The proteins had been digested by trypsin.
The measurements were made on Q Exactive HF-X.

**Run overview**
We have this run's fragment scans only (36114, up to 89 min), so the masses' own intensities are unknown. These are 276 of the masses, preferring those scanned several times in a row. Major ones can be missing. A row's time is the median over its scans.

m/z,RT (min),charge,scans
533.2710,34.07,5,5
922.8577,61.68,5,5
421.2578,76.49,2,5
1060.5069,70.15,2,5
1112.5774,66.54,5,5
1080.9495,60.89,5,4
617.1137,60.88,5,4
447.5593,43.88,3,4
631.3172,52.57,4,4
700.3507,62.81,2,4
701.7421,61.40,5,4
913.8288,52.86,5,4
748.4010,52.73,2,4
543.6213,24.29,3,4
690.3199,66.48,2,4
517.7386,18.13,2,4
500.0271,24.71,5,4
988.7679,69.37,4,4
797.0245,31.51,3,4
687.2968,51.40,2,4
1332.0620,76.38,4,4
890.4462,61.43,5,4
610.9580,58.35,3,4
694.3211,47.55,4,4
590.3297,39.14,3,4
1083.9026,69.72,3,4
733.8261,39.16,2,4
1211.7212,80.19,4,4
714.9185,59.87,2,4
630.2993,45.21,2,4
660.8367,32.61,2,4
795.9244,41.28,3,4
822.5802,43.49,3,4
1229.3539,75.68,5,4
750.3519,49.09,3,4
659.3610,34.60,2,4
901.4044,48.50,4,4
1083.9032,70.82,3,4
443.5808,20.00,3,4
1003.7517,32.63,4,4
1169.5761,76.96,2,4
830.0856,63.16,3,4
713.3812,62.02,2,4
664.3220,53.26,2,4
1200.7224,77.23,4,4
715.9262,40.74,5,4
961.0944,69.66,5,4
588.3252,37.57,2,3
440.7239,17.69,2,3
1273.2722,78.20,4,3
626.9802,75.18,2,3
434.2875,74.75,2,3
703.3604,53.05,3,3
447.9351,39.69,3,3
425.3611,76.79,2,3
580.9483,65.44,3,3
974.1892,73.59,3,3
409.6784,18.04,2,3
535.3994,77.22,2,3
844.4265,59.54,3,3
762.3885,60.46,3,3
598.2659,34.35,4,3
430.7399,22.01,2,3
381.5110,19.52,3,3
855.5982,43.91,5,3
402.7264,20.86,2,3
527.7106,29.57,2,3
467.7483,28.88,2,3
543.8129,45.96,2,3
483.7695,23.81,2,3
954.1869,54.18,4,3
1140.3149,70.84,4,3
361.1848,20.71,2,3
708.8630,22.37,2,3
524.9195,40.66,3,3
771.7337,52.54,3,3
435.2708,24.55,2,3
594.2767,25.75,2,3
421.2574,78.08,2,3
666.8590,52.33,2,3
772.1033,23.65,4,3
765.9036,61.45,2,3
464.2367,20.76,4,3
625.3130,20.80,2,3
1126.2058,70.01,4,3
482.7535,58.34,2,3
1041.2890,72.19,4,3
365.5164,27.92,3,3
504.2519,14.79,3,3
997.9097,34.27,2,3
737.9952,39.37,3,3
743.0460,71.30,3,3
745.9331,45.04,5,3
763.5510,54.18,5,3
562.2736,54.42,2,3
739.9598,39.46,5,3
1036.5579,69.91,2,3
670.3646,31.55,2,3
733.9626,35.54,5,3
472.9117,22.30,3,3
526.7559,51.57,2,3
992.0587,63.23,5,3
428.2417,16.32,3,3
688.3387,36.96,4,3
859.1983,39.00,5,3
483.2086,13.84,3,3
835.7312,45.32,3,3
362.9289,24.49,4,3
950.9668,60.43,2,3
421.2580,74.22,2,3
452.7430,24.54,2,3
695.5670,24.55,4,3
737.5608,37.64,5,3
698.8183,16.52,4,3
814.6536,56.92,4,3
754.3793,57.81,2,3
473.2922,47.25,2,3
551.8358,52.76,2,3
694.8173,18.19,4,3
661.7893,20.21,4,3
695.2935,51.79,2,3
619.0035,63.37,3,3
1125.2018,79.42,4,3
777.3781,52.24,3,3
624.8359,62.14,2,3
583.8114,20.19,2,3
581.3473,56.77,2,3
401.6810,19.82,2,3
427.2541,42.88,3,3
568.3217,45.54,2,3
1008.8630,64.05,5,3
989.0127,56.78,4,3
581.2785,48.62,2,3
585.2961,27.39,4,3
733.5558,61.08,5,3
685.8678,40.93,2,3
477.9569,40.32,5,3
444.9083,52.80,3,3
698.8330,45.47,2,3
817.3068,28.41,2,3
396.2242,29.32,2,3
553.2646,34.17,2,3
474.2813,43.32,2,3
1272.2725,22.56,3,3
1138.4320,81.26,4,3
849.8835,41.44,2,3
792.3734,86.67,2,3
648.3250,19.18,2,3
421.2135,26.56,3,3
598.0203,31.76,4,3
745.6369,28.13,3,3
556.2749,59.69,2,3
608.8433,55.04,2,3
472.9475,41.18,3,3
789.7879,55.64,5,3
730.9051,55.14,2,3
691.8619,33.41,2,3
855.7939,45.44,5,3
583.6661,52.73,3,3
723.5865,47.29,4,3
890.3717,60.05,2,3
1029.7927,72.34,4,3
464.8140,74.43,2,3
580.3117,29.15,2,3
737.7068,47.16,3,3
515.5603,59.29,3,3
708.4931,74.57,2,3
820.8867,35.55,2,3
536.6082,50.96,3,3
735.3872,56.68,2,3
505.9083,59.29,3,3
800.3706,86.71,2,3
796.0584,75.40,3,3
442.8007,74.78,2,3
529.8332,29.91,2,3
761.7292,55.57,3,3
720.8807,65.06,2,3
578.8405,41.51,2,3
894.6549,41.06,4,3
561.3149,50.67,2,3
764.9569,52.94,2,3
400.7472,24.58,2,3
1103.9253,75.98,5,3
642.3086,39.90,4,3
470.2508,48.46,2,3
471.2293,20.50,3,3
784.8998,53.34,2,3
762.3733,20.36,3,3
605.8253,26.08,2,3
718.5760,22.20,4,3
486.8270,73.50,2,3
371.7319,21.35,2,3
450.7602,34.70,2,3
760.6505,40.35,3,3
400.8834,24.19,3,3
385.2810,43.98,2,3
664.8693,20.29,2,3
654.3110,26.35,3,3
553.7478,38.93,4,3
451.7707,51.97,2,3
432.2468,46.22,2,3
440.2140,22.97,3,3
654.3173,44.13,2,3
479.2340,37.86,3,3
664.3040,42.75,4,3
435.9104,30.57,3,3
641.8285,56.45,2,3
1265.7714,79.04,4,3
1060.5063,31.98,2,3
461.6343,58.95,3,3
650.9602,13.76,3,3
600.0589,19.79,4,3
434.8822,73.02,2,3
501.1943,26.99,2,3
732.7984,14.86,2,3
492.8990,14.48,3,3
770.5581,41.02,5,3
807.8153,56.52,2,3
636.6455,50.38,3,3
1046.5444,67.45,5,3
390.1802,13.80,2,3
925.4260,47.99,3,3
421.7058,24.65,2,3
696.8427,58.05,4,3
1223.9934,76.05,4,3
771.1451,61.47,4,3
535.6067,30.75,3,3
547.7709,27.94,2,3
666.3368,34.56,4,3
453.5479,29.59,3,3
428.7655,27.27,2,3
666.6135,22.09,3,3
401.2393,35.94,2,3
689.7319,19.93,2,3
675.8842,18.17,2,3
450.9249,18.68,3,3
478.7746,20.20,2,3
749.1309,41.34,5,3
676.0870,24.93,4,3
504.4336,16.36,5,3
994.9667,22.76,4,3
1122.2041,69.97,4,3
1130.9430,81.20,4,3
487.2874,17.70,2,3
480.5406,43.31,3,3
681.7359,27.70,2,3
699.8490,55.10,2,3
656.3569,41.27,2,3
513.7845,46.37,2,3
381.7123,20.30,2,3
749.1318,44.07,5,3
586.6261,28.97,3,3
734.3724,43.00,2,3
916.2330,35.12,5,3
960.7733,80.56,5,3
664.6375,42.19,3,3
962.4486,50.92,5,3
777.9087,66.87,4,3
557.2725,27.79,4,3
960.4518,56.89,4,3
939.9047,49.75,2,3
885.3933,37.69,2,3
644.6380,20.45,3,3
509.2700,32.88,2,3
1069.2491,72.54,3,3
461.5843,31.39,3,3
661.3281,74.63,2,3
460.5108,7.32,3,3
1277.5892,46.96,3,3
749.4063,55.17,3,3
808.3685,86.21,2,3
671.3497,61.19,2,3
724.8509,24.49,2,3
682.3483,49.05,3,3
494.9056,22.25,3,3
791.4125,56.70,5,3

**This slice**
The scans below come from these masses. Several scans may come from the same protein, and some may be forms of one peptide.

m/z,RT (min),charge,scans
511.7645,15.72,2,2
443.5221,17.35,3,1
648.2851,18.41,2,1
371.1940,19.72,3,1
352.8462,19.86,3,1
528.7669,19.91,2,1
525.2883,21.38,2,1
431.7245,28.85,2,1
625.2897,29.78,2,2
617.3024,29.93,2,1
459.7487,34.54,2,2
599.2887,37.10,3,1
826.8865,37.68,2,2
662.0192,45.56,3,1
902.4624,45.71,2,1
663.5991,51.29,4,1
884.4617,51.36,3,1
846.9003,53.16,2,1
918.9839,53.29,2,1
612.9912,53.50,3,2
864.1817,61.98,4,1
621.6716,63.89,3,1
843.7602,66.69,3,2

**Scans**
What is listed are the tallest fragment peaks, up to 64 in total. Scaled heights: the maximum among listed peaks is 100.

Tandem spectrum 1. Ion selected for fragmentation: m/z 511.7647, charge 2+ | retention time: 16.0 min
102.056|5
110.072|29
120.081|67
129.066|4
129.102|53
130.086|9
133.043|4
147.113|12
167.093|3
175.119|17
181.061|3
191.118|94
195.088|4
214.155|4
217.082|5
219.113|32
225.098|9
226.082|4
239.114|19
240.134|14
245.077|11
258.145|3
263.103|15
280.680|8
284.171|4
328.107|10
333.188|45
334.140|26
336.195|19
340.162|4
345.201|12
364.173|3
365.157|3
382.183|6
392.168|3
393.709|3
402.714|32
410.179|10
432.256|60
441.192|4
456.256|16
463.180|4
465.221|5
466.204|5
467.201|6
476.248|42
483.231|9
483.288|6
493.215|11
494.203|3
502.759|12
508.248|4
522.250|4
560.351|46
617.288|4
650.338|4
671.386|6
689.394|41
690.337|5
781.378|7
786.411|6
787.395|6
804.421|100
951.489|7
What each peak is:
y1 +R 175.12
y4 +PPS 456.26
y6 +GH 650.34
y7 +M 781.38
y7-18^2+ 382.18
a2 214.16
a3 345.20
precursor-18^2+ 502.76
imm(H) 110.07
Rank 1: QLMGHPPSR
Assignment confidence: 45%
Alternative assignments: something unlisted (confidence 55%)

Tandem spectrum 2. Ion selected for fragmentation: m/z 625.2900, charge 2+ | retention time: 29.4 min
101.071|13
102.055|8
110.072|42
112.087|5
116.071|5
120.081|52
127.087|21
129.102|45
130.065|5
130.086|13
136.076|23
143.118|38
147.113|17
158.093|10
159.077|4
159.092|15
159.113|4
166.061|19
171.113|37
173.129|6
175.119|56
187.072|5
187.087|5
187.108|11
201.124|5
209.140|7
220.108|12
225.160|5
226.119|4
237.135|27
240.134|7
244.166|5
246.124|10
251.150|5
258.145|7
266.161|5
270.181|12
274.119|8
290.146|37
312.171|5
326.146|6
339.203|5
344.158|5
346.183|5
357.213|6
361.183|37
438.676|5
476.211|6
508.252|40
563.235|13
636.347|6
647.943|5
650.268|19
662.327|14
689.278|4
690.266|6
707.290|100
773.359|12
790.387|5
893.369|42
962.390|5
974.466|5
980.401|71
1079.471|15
What each peak is:
y1 +R 175.12
y3 +GN 346.18
y5 +GC[+57.0215] 563.24
y6 +S 650.27
y7 +G 707.29
y8 +W 893.37
y9 +S 980.40
y10 +V 1079.47
b2 +GI 171.11
b3 +V 270.18
b4 +S 357.21
y1-17 158.09
y7-18 689.28
y7-17 690.27
y8-17^2+ 438.68
y9-18 962.39
b4-18 339.20
a2 143.12
internal-VS-28 159.11
internal-VS 187.11
internal-SW-28 246.12
internal-SW 274.12
imm(R-17) 112.09
imm(W) 159.09
Rank 1: GIVSWGSGC[+57.0215]GNR
Assignment confidence: 99%
Alternative assignments: n/a

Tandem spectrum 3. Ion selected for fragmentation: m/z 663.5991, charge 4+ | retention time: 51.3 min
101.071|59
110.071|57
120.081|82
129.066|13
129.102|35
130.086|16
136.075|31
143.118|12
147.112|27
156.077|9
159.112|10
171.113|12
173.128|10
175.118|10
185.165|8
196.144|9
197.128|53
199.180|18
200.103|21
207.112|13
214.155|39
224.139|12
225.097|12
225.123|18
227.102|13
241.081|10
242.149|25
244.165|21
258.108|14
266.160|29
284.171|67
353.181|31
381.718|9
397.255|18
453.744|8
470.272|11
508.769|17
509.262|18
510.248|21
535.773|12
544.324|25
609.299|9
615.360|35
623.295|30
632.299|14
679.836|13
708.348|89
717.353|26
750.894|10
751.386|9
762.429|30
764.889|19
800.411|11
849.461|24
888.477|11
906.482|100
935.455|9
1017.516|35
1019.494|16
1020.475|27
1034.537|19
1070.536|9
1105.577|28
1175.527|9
What each peak is:
y1 +K 147.11
y2 +H 284.17
y3 +I 397.26
y4 +F 544.32
y5 +A 615.36
y6 +F 762.43
y6^2+ 381.72
y7 +S 849.46
y8 +G 906.48
y8^2+ 453.74
y9 +Q 1034.54
y10 +A 1105.58
b2 +QL 242.15
b11^2+ 632.30
b13^2+ +LG 717.35
y1-18 129.10
y1-17 130.09
y2-18 266.16
y8-18 888.48
y9-17 1017.52
y9-18^2+ 508.77
y9-17^2+ 509.26
y14-17^2+ 750.89
b2-18 224.14
b2-17 225.12
b3-17 353.18
b9-18 1019.49
b9-17 1020.48
b9-18^2+ 510.25
b11-18^2+ 623.30
b12-18^2+ 679.84
b13-18^2+ 708.35
b14-18^2+ 764.89
b15-18^2+ 800.41
a1 101.07
a2 214.16
internal-LG-28 143.12
internal-LG 171.11
internal-AQ 200.10
internal-SH 225.10
internal-PE 227.10
internal-QE 258.11
imm(H) 110.07
imm(F) 120.08
Rank 1: QLQESLSHNPELGLAQGSFAFIHK
Assignment confidence: 90%
Alternative assignments: n/a

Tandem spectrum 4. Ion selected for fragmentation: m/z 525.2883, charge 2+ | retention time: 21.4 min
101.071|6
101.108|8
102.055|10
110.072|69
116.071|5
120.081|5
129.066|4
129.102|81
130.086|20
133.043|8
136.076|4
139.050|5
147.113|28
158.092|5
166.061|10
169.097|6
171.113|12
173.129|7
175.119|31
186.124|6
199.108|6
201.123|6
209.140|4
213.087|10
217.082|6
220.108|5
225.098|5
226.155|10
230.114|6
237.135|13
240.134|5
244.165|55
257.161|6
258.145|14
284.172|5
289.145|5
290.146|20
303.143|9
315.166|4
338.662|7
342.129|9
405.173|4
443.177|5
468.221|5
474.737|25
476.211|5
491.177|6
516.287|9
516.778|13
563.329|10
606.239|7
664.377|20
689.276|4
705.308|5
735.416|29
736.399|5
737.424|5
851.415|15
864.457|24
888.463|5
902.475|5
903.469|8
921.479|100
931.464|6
What each peak is:
y1 +R 175.12
y4 +FQL 563.33
y5 +T 664.38
y6 +A 735.42
y7 +E 864.46
y8 +G 921.48
b2 +KG 186.12
b3 +E 315.17
y1-17 158.09
y8-18 903.47
b2-17 169.10
a1 101.11
precursor-18^2+ 516.29
precursor-17^2+ 516.78
imm(Q) 101.07
imm(E) 102.06
imm(F) 120.08
Rank 1: KGEATFQLR
Assignment confidence: 99%
Alternative assignments: n/a

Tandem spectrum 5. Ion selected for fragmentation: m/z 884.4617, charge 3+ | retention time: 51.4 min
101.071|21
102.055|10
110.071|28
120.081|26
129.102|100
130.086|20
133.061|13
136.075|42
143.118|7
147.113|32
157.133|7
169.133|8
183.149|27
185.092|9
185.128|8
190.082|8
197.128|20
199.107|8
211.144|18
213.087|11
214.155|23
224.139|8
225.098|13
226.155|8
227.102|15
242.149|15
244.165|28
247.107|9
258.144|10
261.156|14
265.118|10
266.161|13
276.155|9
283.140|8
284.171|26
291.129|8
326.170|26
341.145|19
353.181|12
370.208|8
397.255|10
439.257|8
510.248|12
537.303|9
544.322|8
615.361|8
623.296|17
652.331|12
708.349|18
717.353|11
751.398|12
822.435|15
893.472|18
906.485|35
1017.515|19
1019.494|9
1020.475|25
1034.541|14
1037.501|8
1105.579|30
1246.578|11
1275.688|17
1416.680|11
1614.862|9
The same neutral mass as scan 3, in a different charge state and at about the same time. Shared peaks include scan 3's y1, y2, y3, y4, y5, y8, y9 and y10.
What each peak is:
y1 +K 147.11
y2 +H 284.17
y3 +I 397.26
y4 +F 544.32
y5 +A 615.36
y8 +GSF 906.49
y9 +Q 1034.54
y10 +A 1105.58
y12 +GL 1275.69
y15 +PEL 1614.86
b2 +QL 242.15
b3 +Q 370.21
b9 1037.50
b13^2+ 717.35
y1-18 129.10
y1-17 130.09
y2-18 266.16
y9-17 1017.52
b2-18 224.14
b3-17 353.18
b9-18 1019.49
b9-17 1020.48
b9-18^2+ 510.25
b11-17 1246.58
b11-18^2+ 623.30
b13-17 1416.68
b13-18^2+ 708.35
a1 101.07
a2 214.16
internal-LA-28 157.13
internal-LA 185.13
internal-PE-28 199.11
internal-SH 225.10
internal-PE 227.10
internal-NPE 341.15
imm(E) 102.06
imm(H) 110.07
imm(F) 120.08
Rank 1: QLQESLSHNPELGLAQGSFAFIHK
Assignment confidence: 99%
Alternative assignments: n/a

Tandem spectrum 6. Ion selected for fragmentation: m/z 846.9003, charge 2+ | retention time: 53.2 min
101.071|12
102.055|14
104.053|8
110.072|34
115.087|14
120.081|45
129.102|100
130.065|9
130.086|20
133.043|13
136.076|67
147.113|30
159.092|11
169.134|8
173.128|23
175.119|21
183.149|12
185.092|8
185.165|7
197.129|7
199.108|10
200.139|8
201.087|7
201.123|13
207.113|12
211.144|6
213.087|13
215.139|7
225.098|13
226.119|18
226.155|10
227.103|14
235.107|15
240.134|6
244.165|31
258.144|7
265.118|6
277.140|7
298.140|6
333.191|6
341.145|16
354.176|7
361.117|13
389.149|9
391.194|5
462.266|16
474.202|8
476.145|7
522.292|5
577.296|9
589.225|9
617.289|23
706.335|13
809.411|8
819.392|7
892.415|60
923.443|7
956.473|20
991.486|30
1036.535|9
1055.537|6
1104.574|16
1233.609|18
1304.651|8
What each peak is:
y1 +R 175.12
y4 +SVT 462.27
y5 +D 577.30
y6 +E 706.34
y7 +W 892.42
y8 +V 991.49
y9 +L 1104.57
y10 +E 1233.61
y11 +A 1304.65
b3 +LDC[+57.0215] 389.15
b5 +AE 589.23
a2 201.12
internal-C[+57.0215]AE 361.12
internal-C[+57.0215]AEL 474.20
internal-DC[+57.0215]AE 476.15
imm(E) 102.06
imm(C(cam)) 133.04
imm(W) 159.09
Rank 1: LDC[+57.0215]AELVWEDSVTR
Assignment confidence: 99%
Alternative assignments: n/a

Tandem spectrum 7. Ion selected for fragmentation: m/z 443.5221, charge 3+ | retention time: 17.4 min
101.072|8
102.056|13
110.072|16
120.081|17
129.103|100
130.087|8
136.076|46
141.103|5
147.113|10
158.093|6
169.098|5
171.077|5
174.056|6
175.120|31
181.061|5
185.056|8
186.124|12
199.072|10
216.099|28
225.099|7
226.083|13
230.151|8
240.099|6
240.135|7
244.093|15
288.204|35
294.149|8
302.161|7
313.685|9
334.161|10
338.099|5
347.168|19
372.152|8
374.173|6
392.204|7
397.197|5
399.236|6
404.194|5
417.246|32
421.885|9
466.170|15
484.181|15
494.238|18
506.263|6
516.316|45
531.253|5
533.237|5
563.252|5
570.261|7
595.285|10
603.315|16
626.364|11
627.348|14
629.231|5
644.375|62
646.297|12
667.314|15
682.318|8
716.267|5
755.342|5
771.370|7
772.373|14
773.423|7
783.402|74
What each peak is:
y1 +R 175.12
y3 +GD 347.17
y4 +F 494.24
y5 +T 595.29
y6 +S 682.32
b2 +HS 225.10
b5 +DGS 484.18
y1-17 158.09
b5-18 466.17
b6-18 629.23
b7-18 716.27
imm(H) 110.07
imm(F) 120.08
imm(Y) 136.08
Rank 1: HSDGSYSTFGDR
Assignment confidence: 99%
Alternative assignments: n/a

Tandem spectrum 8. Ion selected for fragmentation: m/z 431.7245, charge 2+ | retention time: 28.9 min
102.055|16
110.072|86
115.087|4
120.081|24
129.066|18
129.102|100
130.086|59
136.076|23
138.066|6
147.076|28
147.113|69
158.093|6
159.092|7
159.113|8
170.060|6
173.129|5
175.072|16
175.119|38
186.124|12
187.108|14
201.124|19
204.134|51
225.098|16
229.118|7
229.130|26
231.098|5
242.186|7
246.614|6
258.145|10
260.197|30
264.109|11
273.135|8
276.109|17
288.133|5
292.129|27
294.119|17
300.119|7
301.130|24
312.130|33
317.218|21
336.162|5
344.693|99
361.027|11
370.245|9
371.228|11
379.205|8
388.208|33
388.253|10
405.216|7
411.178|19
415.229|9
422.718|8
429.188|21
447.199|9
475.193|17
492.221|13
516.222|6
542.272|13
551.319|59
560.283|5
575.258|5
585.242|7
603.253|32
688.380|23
What each peak is:
y1 +K 147.11
y2 +L 260.20
y3 +Q 388.25
y4 +Y 551.32
y5 +H 688.38
y5^2+ 344.69
y6^2+ +S 388.21
b2 +SS 175.07
b3 +H 312.13
b4 +Y 475.19
b5 +Q 603.25
y1-18 129.10
y1-17 130.09
y2-18 242.19
y3-18 370.25
y3-17 371.23
y6-18^2+ 379.21
b3-18 294.12
b5-18 585.24
a2 147.08
a4 447.20
a5 575.26
precursor-18^2+ 422.72
internal-SH 225.10
internal-HY-28 273.14
internal-YQ 292.13
internal-HY 301.13
internal-YQL 405.22
internal-HYQ 429.19
internal-SHYQ 516.22
internal-HYQL 542.27
imm(H) 110.07
imm(Y) 136.08
Rank 1: SSHYQLK
Assignment confidence: 99%
Alternative assignments: n/a

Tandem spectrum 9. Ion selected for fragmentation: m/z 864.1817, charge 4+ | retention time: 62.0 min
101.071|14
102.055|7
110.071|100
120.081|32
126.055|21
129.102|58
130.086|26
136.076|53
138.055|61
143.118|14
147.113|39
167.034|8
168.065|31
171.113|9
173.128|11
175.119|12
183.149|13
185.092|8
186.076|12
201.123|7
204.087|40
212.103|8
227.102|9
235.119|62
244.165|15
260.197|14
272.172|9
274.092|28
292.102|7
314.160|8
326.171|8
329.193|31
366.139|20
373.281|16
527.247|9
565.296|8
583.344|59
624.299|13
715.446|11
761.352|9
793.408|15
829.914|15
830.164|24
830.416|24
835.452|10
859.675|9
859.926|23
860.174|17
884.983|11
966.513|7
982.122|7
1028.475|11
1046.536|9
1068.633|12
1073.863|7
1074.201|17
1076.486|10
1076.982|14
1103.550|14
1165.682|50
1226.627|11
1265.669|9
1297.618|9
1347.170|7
What each peak is:
y1 +K 147.11
y2 +L 260.20
y3 +L 373.28
y9 1068.63
y10 +P 1165.68
y10^2+ 583.34
y14^2+ 835.45
y15^2+ +V 884.98
y16^2+ +Y 966.51
y17^2+ +C[+57.0215] 1046.54
y18^2+ +N 1103.55
y22^2+ 1347.17
y27^3+ 1073.86
y28^4+ +P 829.91
b2 +HP 235.12
b7 761.35
b18^2+ 1076.49
y1-18 129.10
y1-17 130.09
b3-18 314.16
precursor-18^4+ 859.68
precursor-17^4+ 859.93
internal-PN 212.10
internal-PE 227.10
internal-PEDGK 527.25
internal-PPQIE 565.30
internal-PPEDGK 624.30
imm(Q) 101.07
imm(E) 102.06
imm(H) 110.07
imm(F) 120.08
imm(Y) 136.08
y28^4+ iso1 830.16
y28^4+ iso2 830.42
precursor-17^4+ iso1 860.17
y27^3+ iso1 1074.20
b18^2+ iso1 1076.98
Rank 1: HPPEDGKPNYLNC[+57.0215]YVYGFHPPQIEIDLLK
Assignment confidence: 90%
Alternative assignments: n/a

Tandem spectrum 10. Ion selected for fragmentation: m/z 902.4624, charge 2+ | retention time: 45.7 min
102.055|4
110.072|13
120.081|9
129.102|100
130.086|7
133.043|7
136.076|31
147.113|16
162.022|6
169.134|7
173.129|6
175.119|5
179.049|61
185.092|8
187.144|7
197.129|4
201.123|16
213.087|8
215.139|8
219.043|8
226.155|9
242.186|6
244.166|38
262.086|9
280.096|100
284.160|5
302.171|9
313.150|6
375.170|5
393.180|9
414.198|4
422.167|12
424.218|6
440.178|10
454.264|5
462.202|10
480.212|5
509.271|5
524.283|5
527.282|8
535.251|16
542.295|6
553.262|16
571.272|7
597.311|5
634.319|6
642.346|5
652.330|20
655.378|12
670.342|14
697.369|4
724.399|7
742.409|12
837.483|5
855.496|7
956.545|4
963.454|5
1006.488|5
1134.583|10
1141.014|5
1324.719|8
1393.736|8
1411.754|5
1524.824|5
What each peak is:
y1 +C[+57.0215] 179.05
y2 +T 280.10
y3 +L 393.18
y4 +S 480.21
y9 1006.49
y10 +K 1134.58
b6 571.27
b7 +V 670.34
b13 1324.72
b14 +S 1411.75
b15 +L 1524.82
y2-18 262.09
y3-18 375.17
y4-18 462.20
b5-18 440.18
b6-18 553.26
b7-18 652.33
b12-18^2+ 597.31
b14-18 1393.74
b14-18^2+ 697.37
a1 102.06
a7 642.35
internal-SL-28 173.13
internal-PS 185.09
internal-TL-28 187.14
internal-TL-18 197.13
internal-SL 201.12
internal-TL 215.14
internal-KP 226.16
internal-TLS-18 284.16
internal-TLS 302.17
internal-PSQ 313.15
internal-PSQT 414.20
internal-PSQTL 527.28
imm(C(cam)) 133.04
Rank 1: ESGPSLVKPSQTLSLTC[+57.0215]
Assignment confidence: 90%
Alternative assignments: n/a

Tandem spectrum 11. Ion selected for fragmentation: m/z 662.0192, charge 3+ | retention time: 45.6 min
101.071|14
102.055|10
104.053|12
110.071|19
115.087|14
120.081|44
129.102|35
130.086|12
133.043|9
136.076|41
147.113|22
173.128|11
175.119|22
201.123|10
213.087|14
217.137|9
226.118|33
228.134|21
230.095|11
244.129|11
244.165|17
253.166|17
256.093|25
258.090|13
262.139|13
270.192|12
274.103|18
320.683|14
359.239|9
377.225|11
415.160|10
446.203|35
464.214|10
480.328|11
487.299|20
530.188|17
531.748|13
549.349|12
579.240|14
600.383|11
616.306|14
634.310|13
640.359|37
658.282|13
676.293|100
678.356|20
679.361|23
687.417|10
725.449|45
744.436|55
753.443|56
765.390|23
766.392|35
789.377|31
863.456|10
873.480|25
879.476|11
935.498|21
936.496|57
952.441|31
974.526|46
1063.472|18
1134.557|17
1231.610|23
What each peak is:
y1 +R 175.12
y3 +AL 359.24
y4 +Q 487.30
y5 +I 600.38
y6 +S 687.42
y7 +G 744.44
y8 +E 873.48
y9 +T 974.53
y10 +C[+57.0215] 1134.56
y11 +P 1231.61
y11^2+ 616.31
b2 +IR 270.19
b4 +PI 480.33
b5 +C[+57.0215] 640.36
b5^2+ 320.68
b6 +L 753.44
b6^2+ 377.23
b2-17 253.17
a6 725.45
internal-EGS-18 256.09
internal-EGS 274.10
imm(Q) 101.07
imm(E) 102.06
imm(C(cam)) 133.04
Rank 1: IRPIC[+57.0215]LPC[+57.0215]TEGSIQALR
Assignment confidence: 99%
Alternative assignments: n/a

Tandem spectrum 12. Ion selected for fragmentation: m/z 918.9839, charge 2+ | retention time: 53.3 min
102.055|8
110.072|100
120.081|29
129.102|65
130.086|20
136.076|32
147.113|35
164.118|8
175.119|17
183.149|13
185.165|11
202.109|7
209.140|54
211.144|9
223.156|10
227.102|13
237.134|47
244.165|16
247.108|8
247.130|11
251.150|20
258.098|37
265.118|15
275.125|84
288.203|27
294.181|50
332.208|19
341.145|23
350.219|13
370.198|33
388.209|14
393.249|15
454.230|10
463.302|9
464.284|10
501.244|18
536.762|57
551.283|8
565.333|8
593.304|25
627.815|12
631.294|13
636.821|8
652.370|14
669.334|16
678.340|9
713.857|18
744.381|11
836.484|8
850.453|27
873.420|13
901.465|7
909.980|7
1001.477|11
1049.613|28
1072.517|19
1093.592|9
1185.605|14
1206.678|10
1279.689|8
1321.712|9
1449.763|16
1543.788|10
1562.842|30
What each peak is:
y1 +K 147.11
y2 +F 294.18
y3 +V 393.25
y4 +A 464.28
y5 +T 565.33
y6 +S 652.37
y8 +AL 836.48
y10 +EQ 1093.59
y11 +L 1206.68
y12 +D 1321.71
y13 +Q 1449.76
y14 +L 1562.84
y15^2+ +H 850.45
b2 +HH 275.13
b3 +L 388.21
b5 +QD 631.29
b6 +L 744.38
b7 +E 873.42
b8 +Q 1001.48
b8^2+ 501.24
b9 +A 1072.52
b9^2+ 536.76
b10 +L 1185.61
b10^2+ 593.30
b11^2+ +S 636.82
b14 +TAV 1543.79
y1-18 129.10
y1-17 130.09
b3-18 370.20
b11-18^2+ 627.82
b12-18^2+ 678.34
b13-18^2+ 713.86
a2 247.13
precursor-18^2+ 909.98
internal-HL-28 223.16
internal-HL 251.15
imm(E) 102.06
imm(H) 110.07
imm(F) 120.08
Rank 1: HHLQDLEQALSTAVFK
Assignment confidence: 99%
Alternative assignments: n/a

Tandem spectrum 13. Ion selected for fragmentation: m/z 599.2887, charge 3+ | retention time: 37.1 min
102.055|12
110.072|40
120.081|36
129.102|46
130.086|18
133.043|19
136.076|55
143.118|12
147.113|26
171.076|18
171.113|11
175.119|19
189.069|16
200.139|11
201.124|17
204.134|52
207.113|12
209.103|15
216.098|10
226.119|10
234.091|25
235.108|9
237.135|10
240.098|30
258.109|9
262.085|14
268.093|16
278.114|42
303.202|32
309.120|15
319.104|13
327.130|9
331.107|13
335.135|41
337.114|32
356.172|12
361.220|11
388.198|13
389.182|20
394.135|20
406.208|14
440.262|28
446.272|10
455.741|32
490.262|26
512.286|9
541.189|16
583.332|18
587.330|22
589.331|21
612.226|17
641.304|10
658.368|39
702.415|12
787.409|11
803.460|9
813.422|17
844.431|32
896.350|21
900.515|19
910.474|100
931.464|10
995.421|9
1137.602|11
What each peak is:
y1 +R 175.12
y4 +ASL 446.27
y5 +H 583.33
y7 +TE 813.42
y8 +P 910.47
y8^2+ 455.74
y9^2+ +L 512.29
y10 +N 1137.60
b2 +C[+57.0215]T 262.09
b3-18 331.11
a1 133.04
a2 234.09
imm(E) 102.06
imm(H) 110.07
imm(F) 120.08
imm(Y) 136.08
Rank 1: C[+57.0215]TSFYNLPTEHASLR
Assignment confidence: 99%
Alternative assignments: n/a

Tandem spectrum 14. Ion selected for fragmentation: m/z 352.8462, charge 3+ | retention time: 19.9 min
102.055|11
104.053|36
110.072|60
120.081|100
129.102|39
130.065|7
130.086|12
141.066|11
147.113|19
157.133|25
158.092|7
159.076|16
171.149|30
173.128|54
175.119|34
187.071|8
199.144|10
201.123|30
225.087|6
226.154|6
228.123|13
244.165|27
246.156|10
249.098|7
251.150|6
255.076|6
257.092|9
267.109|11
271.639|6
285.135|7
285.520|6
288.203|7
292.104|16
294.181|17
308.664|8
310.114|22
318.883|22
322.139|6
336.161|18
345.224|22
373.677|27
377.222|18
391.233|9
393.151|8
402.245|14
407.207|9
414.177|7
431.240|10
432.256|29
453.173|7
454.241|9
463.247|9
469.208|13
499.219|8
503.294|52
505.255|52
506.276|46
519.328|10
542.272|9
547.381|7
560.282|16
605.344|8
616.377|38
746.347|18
What each peak is:
y1 +R 175.12
y2 +L 288.20
y3 +N 402.25
y4 +T 503.29
y5 +L 616.38
y6^2+ +H 377.22
y8^2+ +GD 463.25
y1-17 158.09
y8-18^2+ 454.24
internal-GDH 310.11
imm(M) 104.05
imm(H) 110.07
Rank 1: MGDHLTNLR
Assignment confidence: 99%
Alternative assignments: n/a

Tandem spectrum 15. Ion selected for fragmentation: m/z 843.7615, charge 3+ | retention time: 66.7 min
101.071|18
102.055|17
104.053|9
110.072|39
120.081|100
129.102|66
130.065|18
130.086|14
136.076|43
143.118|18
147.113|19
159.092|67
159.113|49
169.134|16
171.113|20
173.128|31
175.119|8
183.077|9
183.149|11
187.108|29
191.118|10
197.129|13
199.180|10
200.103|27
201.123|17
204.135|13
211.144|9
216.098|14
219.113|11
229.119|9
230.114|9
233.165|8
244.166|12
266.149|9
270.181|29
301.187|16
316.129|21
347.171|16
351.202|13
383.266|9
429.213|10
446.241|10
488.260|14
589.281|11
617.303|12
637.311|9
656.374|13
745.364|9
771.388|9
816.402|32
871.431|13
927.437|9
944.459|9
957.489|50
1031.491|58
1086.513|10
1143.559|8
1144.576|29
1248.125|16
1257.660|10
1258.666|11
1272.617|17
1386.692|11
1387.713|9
What each peak is:
y1 +K 147.11
y2 +G 204.14
y3 +F 351.20
y4 +H 488.26
y5 +E 617.30
y6 +Q 745.36
y7 +A 816.40
y8 +Q 944.46
y9 +S 1031.49
y10 +L 1144.58
y11 +L 1257.66
y12 +E 1386.69
b2 +SV 187.11
b9 957.49
b10 +W 1143.56
b11 +E 1272.62
y1-18 129.10
y1-17 130.09
y8-17 927.44
a2 159.11
internal-LS-28 173.13
internal-QA 200.10
internal-LS 201.12
internal-SQ 216.10
internal-DL 229.12
internal-WE 316.13
internal-IWE 429.21
imm(Q) 101.07
imm(E) 102.06
imm(H) 110.07
imm(F) 120.08
imm(W) 159.09
y11 iso1 1258.67
Rank 1: SVDGKEDLIWELLSQAQEHFGK
Assignment confidence: 99%
Alternative assignments: n/a

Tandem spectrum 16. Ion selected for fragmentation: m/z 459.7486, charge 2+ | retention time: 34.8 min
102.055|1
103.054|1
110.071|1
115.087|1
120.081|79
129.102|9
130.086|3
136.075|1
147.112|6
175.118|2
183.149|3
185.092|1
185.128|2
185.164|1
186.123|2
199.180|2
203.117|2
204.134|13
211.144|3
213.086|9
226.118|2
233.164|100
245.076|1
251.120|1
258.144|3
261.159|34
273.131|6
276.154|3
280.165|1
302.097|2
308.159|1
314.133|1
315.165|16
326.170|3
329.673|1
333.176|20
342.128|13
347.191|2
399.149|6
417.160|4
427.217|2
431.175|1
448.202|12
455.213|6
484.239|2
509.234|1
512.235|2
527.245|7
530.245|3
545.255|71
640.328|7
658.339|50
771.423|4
What each peak is:
y1 +K 147.11
y2 +G 204.13
y3 +E 333.18
y4 +D 448.20
y5 +P 545.26
y5^2+ 273.13
y6 +L 658.34
y6^2+ 329.67
y7 +I 771.42
b2 +FI 261.16
y1-18 129.10
y1-17 130.09
y2-18 186.12
y3-18 315.17
y4-17 431.18
y5-18 527.25
y6-18 640.33
a2 233.16
internal-LP-28 183.15
internal-PD-28 185.09
internal-LP 211.14
internal-PD 213.09
internal-DE 245.08
internal-DEG 302.10
internal-LPD 326.17
internal-PDE 342.13
internal-PDEG 399.15
internal-LPDE 455.21
imm(E) 102.06
imm(F) 120.08
Rank 1: FILPDEGK
Assignment confidence: 99%
Alternative assignments: n/a

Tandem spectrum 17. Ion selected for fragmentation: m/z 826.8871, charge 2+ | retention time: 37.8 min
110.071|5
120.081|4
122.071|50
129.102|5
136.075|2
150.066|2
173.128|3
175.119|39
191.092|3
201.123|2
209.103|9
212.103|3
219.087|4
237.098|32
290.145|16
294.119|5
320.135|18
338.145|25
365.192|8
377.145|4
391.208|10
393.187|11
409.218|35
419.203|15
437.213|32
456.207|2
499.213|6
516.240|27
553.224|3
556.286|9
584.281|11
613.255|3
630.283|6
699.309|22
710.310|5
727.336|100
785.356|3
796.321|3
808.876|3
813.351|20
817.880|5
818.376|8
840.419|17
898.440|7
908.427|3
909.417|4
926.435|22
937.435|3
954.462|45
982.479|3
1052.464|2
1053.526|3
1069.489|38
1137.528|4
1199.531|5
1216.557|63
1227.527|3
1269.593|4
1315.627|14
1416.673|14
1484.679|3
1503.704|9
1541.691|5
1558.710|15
What each peak is: nothing assigned
Rank 1: unknown

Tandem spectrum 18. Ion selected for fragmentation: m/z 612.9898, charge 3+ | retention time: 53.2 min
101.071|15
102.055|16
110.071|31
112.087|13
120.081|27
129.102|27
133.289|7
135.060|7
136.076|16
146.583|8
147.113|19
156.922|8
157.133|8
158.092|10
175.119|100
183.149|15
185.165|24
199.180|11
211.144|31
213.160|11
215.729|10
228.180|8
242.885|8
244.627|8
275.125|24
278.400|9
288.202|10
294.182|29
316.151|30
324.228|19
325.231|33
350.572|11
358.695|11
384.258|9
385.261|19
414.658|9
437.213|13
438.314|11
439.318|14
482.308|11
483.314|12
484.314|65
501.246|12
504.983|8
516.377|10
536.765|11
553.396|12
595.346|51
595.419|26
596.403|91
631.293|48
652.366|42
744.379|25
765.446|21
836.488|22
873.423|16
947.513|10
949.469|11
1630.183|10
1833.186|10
The same neutral mass as scan 12, at another charge and at about the same time. Recurring here: that scan's b6, b7, b8^2+, b9^2+, y1, y2, y6 and y8.
What each peak is:
y1 +K 147.11
y2 +F 294.18
y6 652.37
y7 +L 765.45
y8 +A 836.49
b2 +HH 275.13
b5 +LQD 631.29
b5^2+ 316.15
b6 +L 744.38
b7 +E 873.42
b7^2+ 437.21
b8^2+ +Q 501.25
b9^2+ +A 536.77
y1-18 129.10
y9-17 947.51
imm(Q) 101.07
imm(E) 102.06
imm(H) 110.07
imm(F) 120.08
Rank 1: HHLQDLEQALSTAVFK
Assignment confidence: 99%
Alternative assignments: n/a

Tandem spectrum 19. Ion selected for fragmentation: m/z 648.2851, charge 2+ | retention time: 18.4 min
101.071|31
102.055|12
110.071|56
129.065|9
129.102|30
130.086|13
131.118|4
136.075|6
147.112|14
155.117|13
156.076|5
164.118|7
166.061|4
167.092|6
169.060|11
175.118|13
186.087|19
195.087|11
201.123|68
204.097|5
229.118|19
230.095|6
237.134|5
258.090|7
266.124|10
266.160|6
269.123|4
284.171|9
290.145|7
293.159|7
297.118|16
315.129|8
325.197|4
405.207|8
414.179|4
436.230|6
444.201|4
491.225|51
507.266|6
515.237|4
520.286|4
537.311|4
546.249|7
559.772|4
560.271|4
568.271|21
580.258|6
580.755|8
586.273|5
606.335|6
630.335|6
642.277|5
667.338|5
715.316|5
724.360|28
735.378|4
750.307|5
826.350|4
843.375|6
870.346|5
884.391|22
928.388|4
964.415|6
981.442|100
What each peak is:
y1 +R 175.12
y3 +TE 405.21
y4 +Y 568.27
y5 +V 667.34
y6 +G 724.36
y7 +C[+57.0215] 884.39
y8 +P 981.44
y8^2+ 491.23
b3 +EGQ 315.13
y8-17 964.42
y9-18^2+ 546.25
b2-18 169.06
b3-18 297.12
a1 102.06
internal-PC[+57.0215]GV 414.18
imm(Q) 101.07
imm(Y) 136.08
Rank 1: EGQPC[+57.0215]GVYTER
Assignment confidence: 99%
Alternative assignments: n/a

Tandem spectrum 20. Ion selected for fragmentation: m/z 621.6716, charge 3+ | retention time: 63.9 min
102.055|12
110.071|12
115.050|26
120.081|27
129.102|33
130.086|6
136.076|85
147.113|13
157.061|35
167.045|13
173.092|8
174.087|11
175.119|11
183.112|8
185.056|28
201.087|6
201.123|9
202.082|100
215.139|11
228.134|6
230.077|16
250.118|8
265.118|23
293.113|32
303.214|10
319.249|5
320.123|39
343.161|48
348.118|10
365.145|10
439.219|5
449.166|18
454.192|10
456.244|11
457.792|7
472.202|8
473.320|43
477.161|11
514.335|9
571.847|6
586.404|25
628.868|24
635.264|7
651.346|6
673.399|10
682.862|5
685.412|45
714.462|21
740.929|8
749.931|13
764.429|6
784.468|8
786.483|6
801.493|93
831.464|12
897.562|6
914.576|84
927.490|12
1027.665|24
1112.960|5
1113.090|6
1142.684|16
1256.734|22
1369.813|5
What each peak is:
y1 +K 147.11
y2 +R 303.21
y4 +GI 473.32
y5 +L 586.40
y6 +Q 714.46
y7 +S 801.49
y8 +L 914.58
y8^2+ 457.79
y9 +I 1027.67
y9^2+ 514.34
y10 +D 1142.68
y10^2+ 571.85
y11 +N 1256.73
y11^2+ 628.87
y12 +L 1369.81
y12^2+ 685.41
y13^2+ +E 749.93
y14^2+ +Y 831.46
b2 +SN 202.08
b3 +Y 365.15
y1-18 129.10
y1-17 130.09
y7-17 784.47
y13-18^2+ 740.93
b2-17 185.06
b3-17 348.12
b4-17 477.16
a2 174.09
internal-LS-18 183.11
internal-LS 201.12
internal-LN 228.13
internal-ND 230.08
internal-YE-28 265.12
internal-YE 293.11
internal-LND 343.16
internal-LNDI 456.24
internal-ELND 472.20
imm(E) 102.06
imm(Y) 136.08
Rank 1: SNYELNDILSQLGIRK
Assignment confidence: 99%
Alternative assignments: n/a

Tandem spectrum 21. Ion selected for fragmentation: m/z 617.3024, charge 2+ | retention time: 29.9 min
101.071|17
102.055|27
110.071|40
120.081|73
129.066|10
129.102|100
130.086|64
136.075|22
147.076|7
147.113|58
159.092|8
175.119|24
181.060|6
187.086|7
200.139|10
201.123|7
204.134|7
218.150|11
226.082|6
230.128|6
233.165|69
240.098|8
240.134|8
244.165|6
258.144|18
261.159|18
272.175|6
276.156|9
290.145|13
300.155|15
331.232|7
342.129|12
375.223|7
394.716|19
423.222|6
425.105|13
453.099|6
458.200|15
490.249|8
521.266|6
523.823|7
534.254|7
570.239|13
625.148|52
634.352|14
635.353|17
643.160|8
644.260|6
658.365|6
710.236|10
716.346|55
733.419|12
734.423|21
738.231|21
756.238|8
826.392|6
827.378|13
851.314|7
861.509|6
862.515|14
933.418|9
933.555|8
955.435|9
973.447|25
What each peak is:
y1 +K 147.11
y3 +LD 375.22
y4 +D 490.25
y6 +PE 716.35
y8 +EQ 973.45
b2 +FI 261.16
y1-18 129.10
y1-17 130.09
y7-18 826.39
y7-17 827.38
b8-17 955.44
a2 233.17
internal-PED 342.13
internal-PEDLD 570.24
imm(Q) 101.07
imm(E) 102.06
imm(F) 120.08
Rank 1: FIEQPEDLDK
Assignment confidence: 85%
Alternative assignments: something unlisted (confidence 15%)

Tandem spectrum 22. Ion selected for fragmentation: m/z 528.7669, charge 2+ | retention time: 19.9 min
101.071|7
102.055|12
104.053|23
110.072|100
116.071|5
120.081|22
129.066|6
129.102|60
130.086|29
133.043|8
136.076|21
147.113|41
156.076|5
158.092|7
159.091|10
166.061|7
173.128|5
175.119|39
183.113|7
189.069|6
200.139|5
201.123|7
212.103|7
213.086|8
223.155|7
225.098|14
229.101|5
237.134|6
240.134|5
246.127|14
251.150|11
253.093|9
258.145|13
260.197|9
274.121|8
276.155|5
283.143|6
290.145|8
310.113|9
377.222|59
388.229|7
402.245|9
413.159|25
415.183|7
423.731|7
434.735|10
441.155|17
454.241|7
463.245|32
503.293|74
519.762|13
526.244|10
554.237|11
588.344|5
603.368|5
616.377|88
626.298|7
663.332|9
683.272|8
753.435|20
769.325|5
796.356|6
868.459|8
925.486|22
The same neutral mass as scan 14, at another charge and at about the same time. Shared peaks include scan 14's y1, y3, y4, y5, y6^2+ and y8^2+.
What each peak is:
y1 +R 175.12
y3 +NL 402.25
y4 +T 503.29
y5 +L 616.38
y6 +H 753.44
y6^2+ 377.22
y7 +D 868.46
y7^2+ 434.74
y8 +G 925.49
y8^2+ 463.25
b2 +MG 189.07
b4 +DH 441.16
b5 +L 554.24
b7 +TN 769.33
y1-17 158.09
y8-18^2+ 454.24
a4 413.16
a5 526.24
precursor-18^2+ 519.76
internal-HL-28 223.16
internal-DH-28 225.10
internal-HL 251.15
internal-DH 253.09
internal-GDH 310.11
imm(M) 104.05
imm(H) 110.07
Rank 1: MGDHLTNLR
Assignment confidence: 99%
Alternative assignments: n/a

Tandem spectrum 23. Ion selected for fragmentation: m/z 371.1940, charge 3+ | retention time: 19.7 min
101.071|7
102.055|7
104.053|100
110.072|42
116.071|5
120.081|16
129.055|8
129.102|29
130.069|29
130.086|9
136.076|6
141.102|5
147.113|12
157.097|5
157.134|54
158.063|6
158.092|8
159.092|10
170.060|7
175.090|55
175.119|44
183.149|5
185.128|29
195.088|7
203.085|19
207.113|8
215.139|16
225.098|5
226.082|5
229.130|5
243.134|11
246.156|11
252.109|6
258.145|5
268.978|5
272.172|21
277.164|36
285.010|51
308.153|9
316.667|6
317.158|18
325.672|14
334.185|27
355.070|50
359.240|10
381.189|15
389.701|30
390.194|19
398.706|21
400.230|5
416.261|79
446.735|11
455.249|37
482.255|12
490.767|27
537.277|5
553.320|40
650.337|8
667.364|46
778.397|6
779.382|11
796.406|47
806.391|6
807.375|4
What each peak is:
y1 +R 175.12
y2 +A 246.16
y3 +L 359.24
y4 +G 416.26
y5 +H 553.32
y5^2+ 277.16
y6 +N 667.36
y6^2+ 334.19
y7 +E 796.41
y7^2+ 398.71
y8^2+ +L 455.25
y9^2+ +A 490.77
b2 +MA 203.09
y1-17 158.09
y2-17 229.13
y6-17 650.34
y6-17^2+ 325.67
y7-18 778.40
y7-17 779.38
y7-18^2+ 389.70
y7-17^2+ 390.19
y8-17^2+ 446.74
y9-17^2+ 482.26
a2 175.09
internal-AL-28 157.13
internal-AL 185.13
internal-HG 195.09
internal-LE-28 215.14
internal-LE 243.13
internal-NH 252.11
imm(E) 102.06
imm(M) 104.05
imm(H) 110.07
Rank 1: MALENHGLAR
Assignment confidence: 99%
Alternative assignments: n/a

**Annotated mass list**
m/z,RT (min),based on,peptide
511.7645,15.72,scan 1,QLMGHPPSR (only a guess)
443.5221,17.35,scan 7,HSDGSYSTFGDR
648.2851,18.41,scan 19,EGQPC[+57.0215]GVYTER
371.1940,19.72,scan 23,MALENHGLAR
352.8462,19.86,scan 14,MGDHLTNLR
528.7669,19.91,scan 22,MGDHLTNLR
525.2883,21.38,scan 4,KGEATFQLR
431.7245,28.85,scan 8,SSHYQLK
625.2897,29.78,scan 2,GIVSWGSGC[+57.0215]GNR
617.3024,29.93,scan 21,FIEQPEDLDK
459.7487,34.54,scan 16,FILPDEGK
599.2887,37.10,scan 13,C[+57.0215]TSFYNLPTEHASLR
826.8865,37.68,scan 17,unlabelled
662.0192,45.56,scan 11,IRPIC[+57.0215]LPC[+57.0215]TEGSIQALR
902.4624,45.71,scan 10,ESGPSLVKPSQTLSLTC[+57.0215]
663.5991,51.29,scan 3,QLQESLSHNPELGLAQGSFAFIHK
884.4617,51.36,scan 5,QLQESLSHNPELGLAQGSFAFIHK
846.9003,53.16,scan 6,LDC[+57.0215]AELVWEDSVTR
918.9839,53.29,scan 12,HHLQDLEQALSTAVFK
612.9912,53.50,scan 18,HHLQDLEQALSTAVFK
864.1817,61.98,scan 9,HPPEDGKPNYLNC[+57.0215]YVYGFHPPQIEIDLLK
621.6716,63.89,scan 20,SNYELNDILSQLGIRK
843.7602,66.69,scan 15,SVDGKEDLIWELLSQAQEHFGK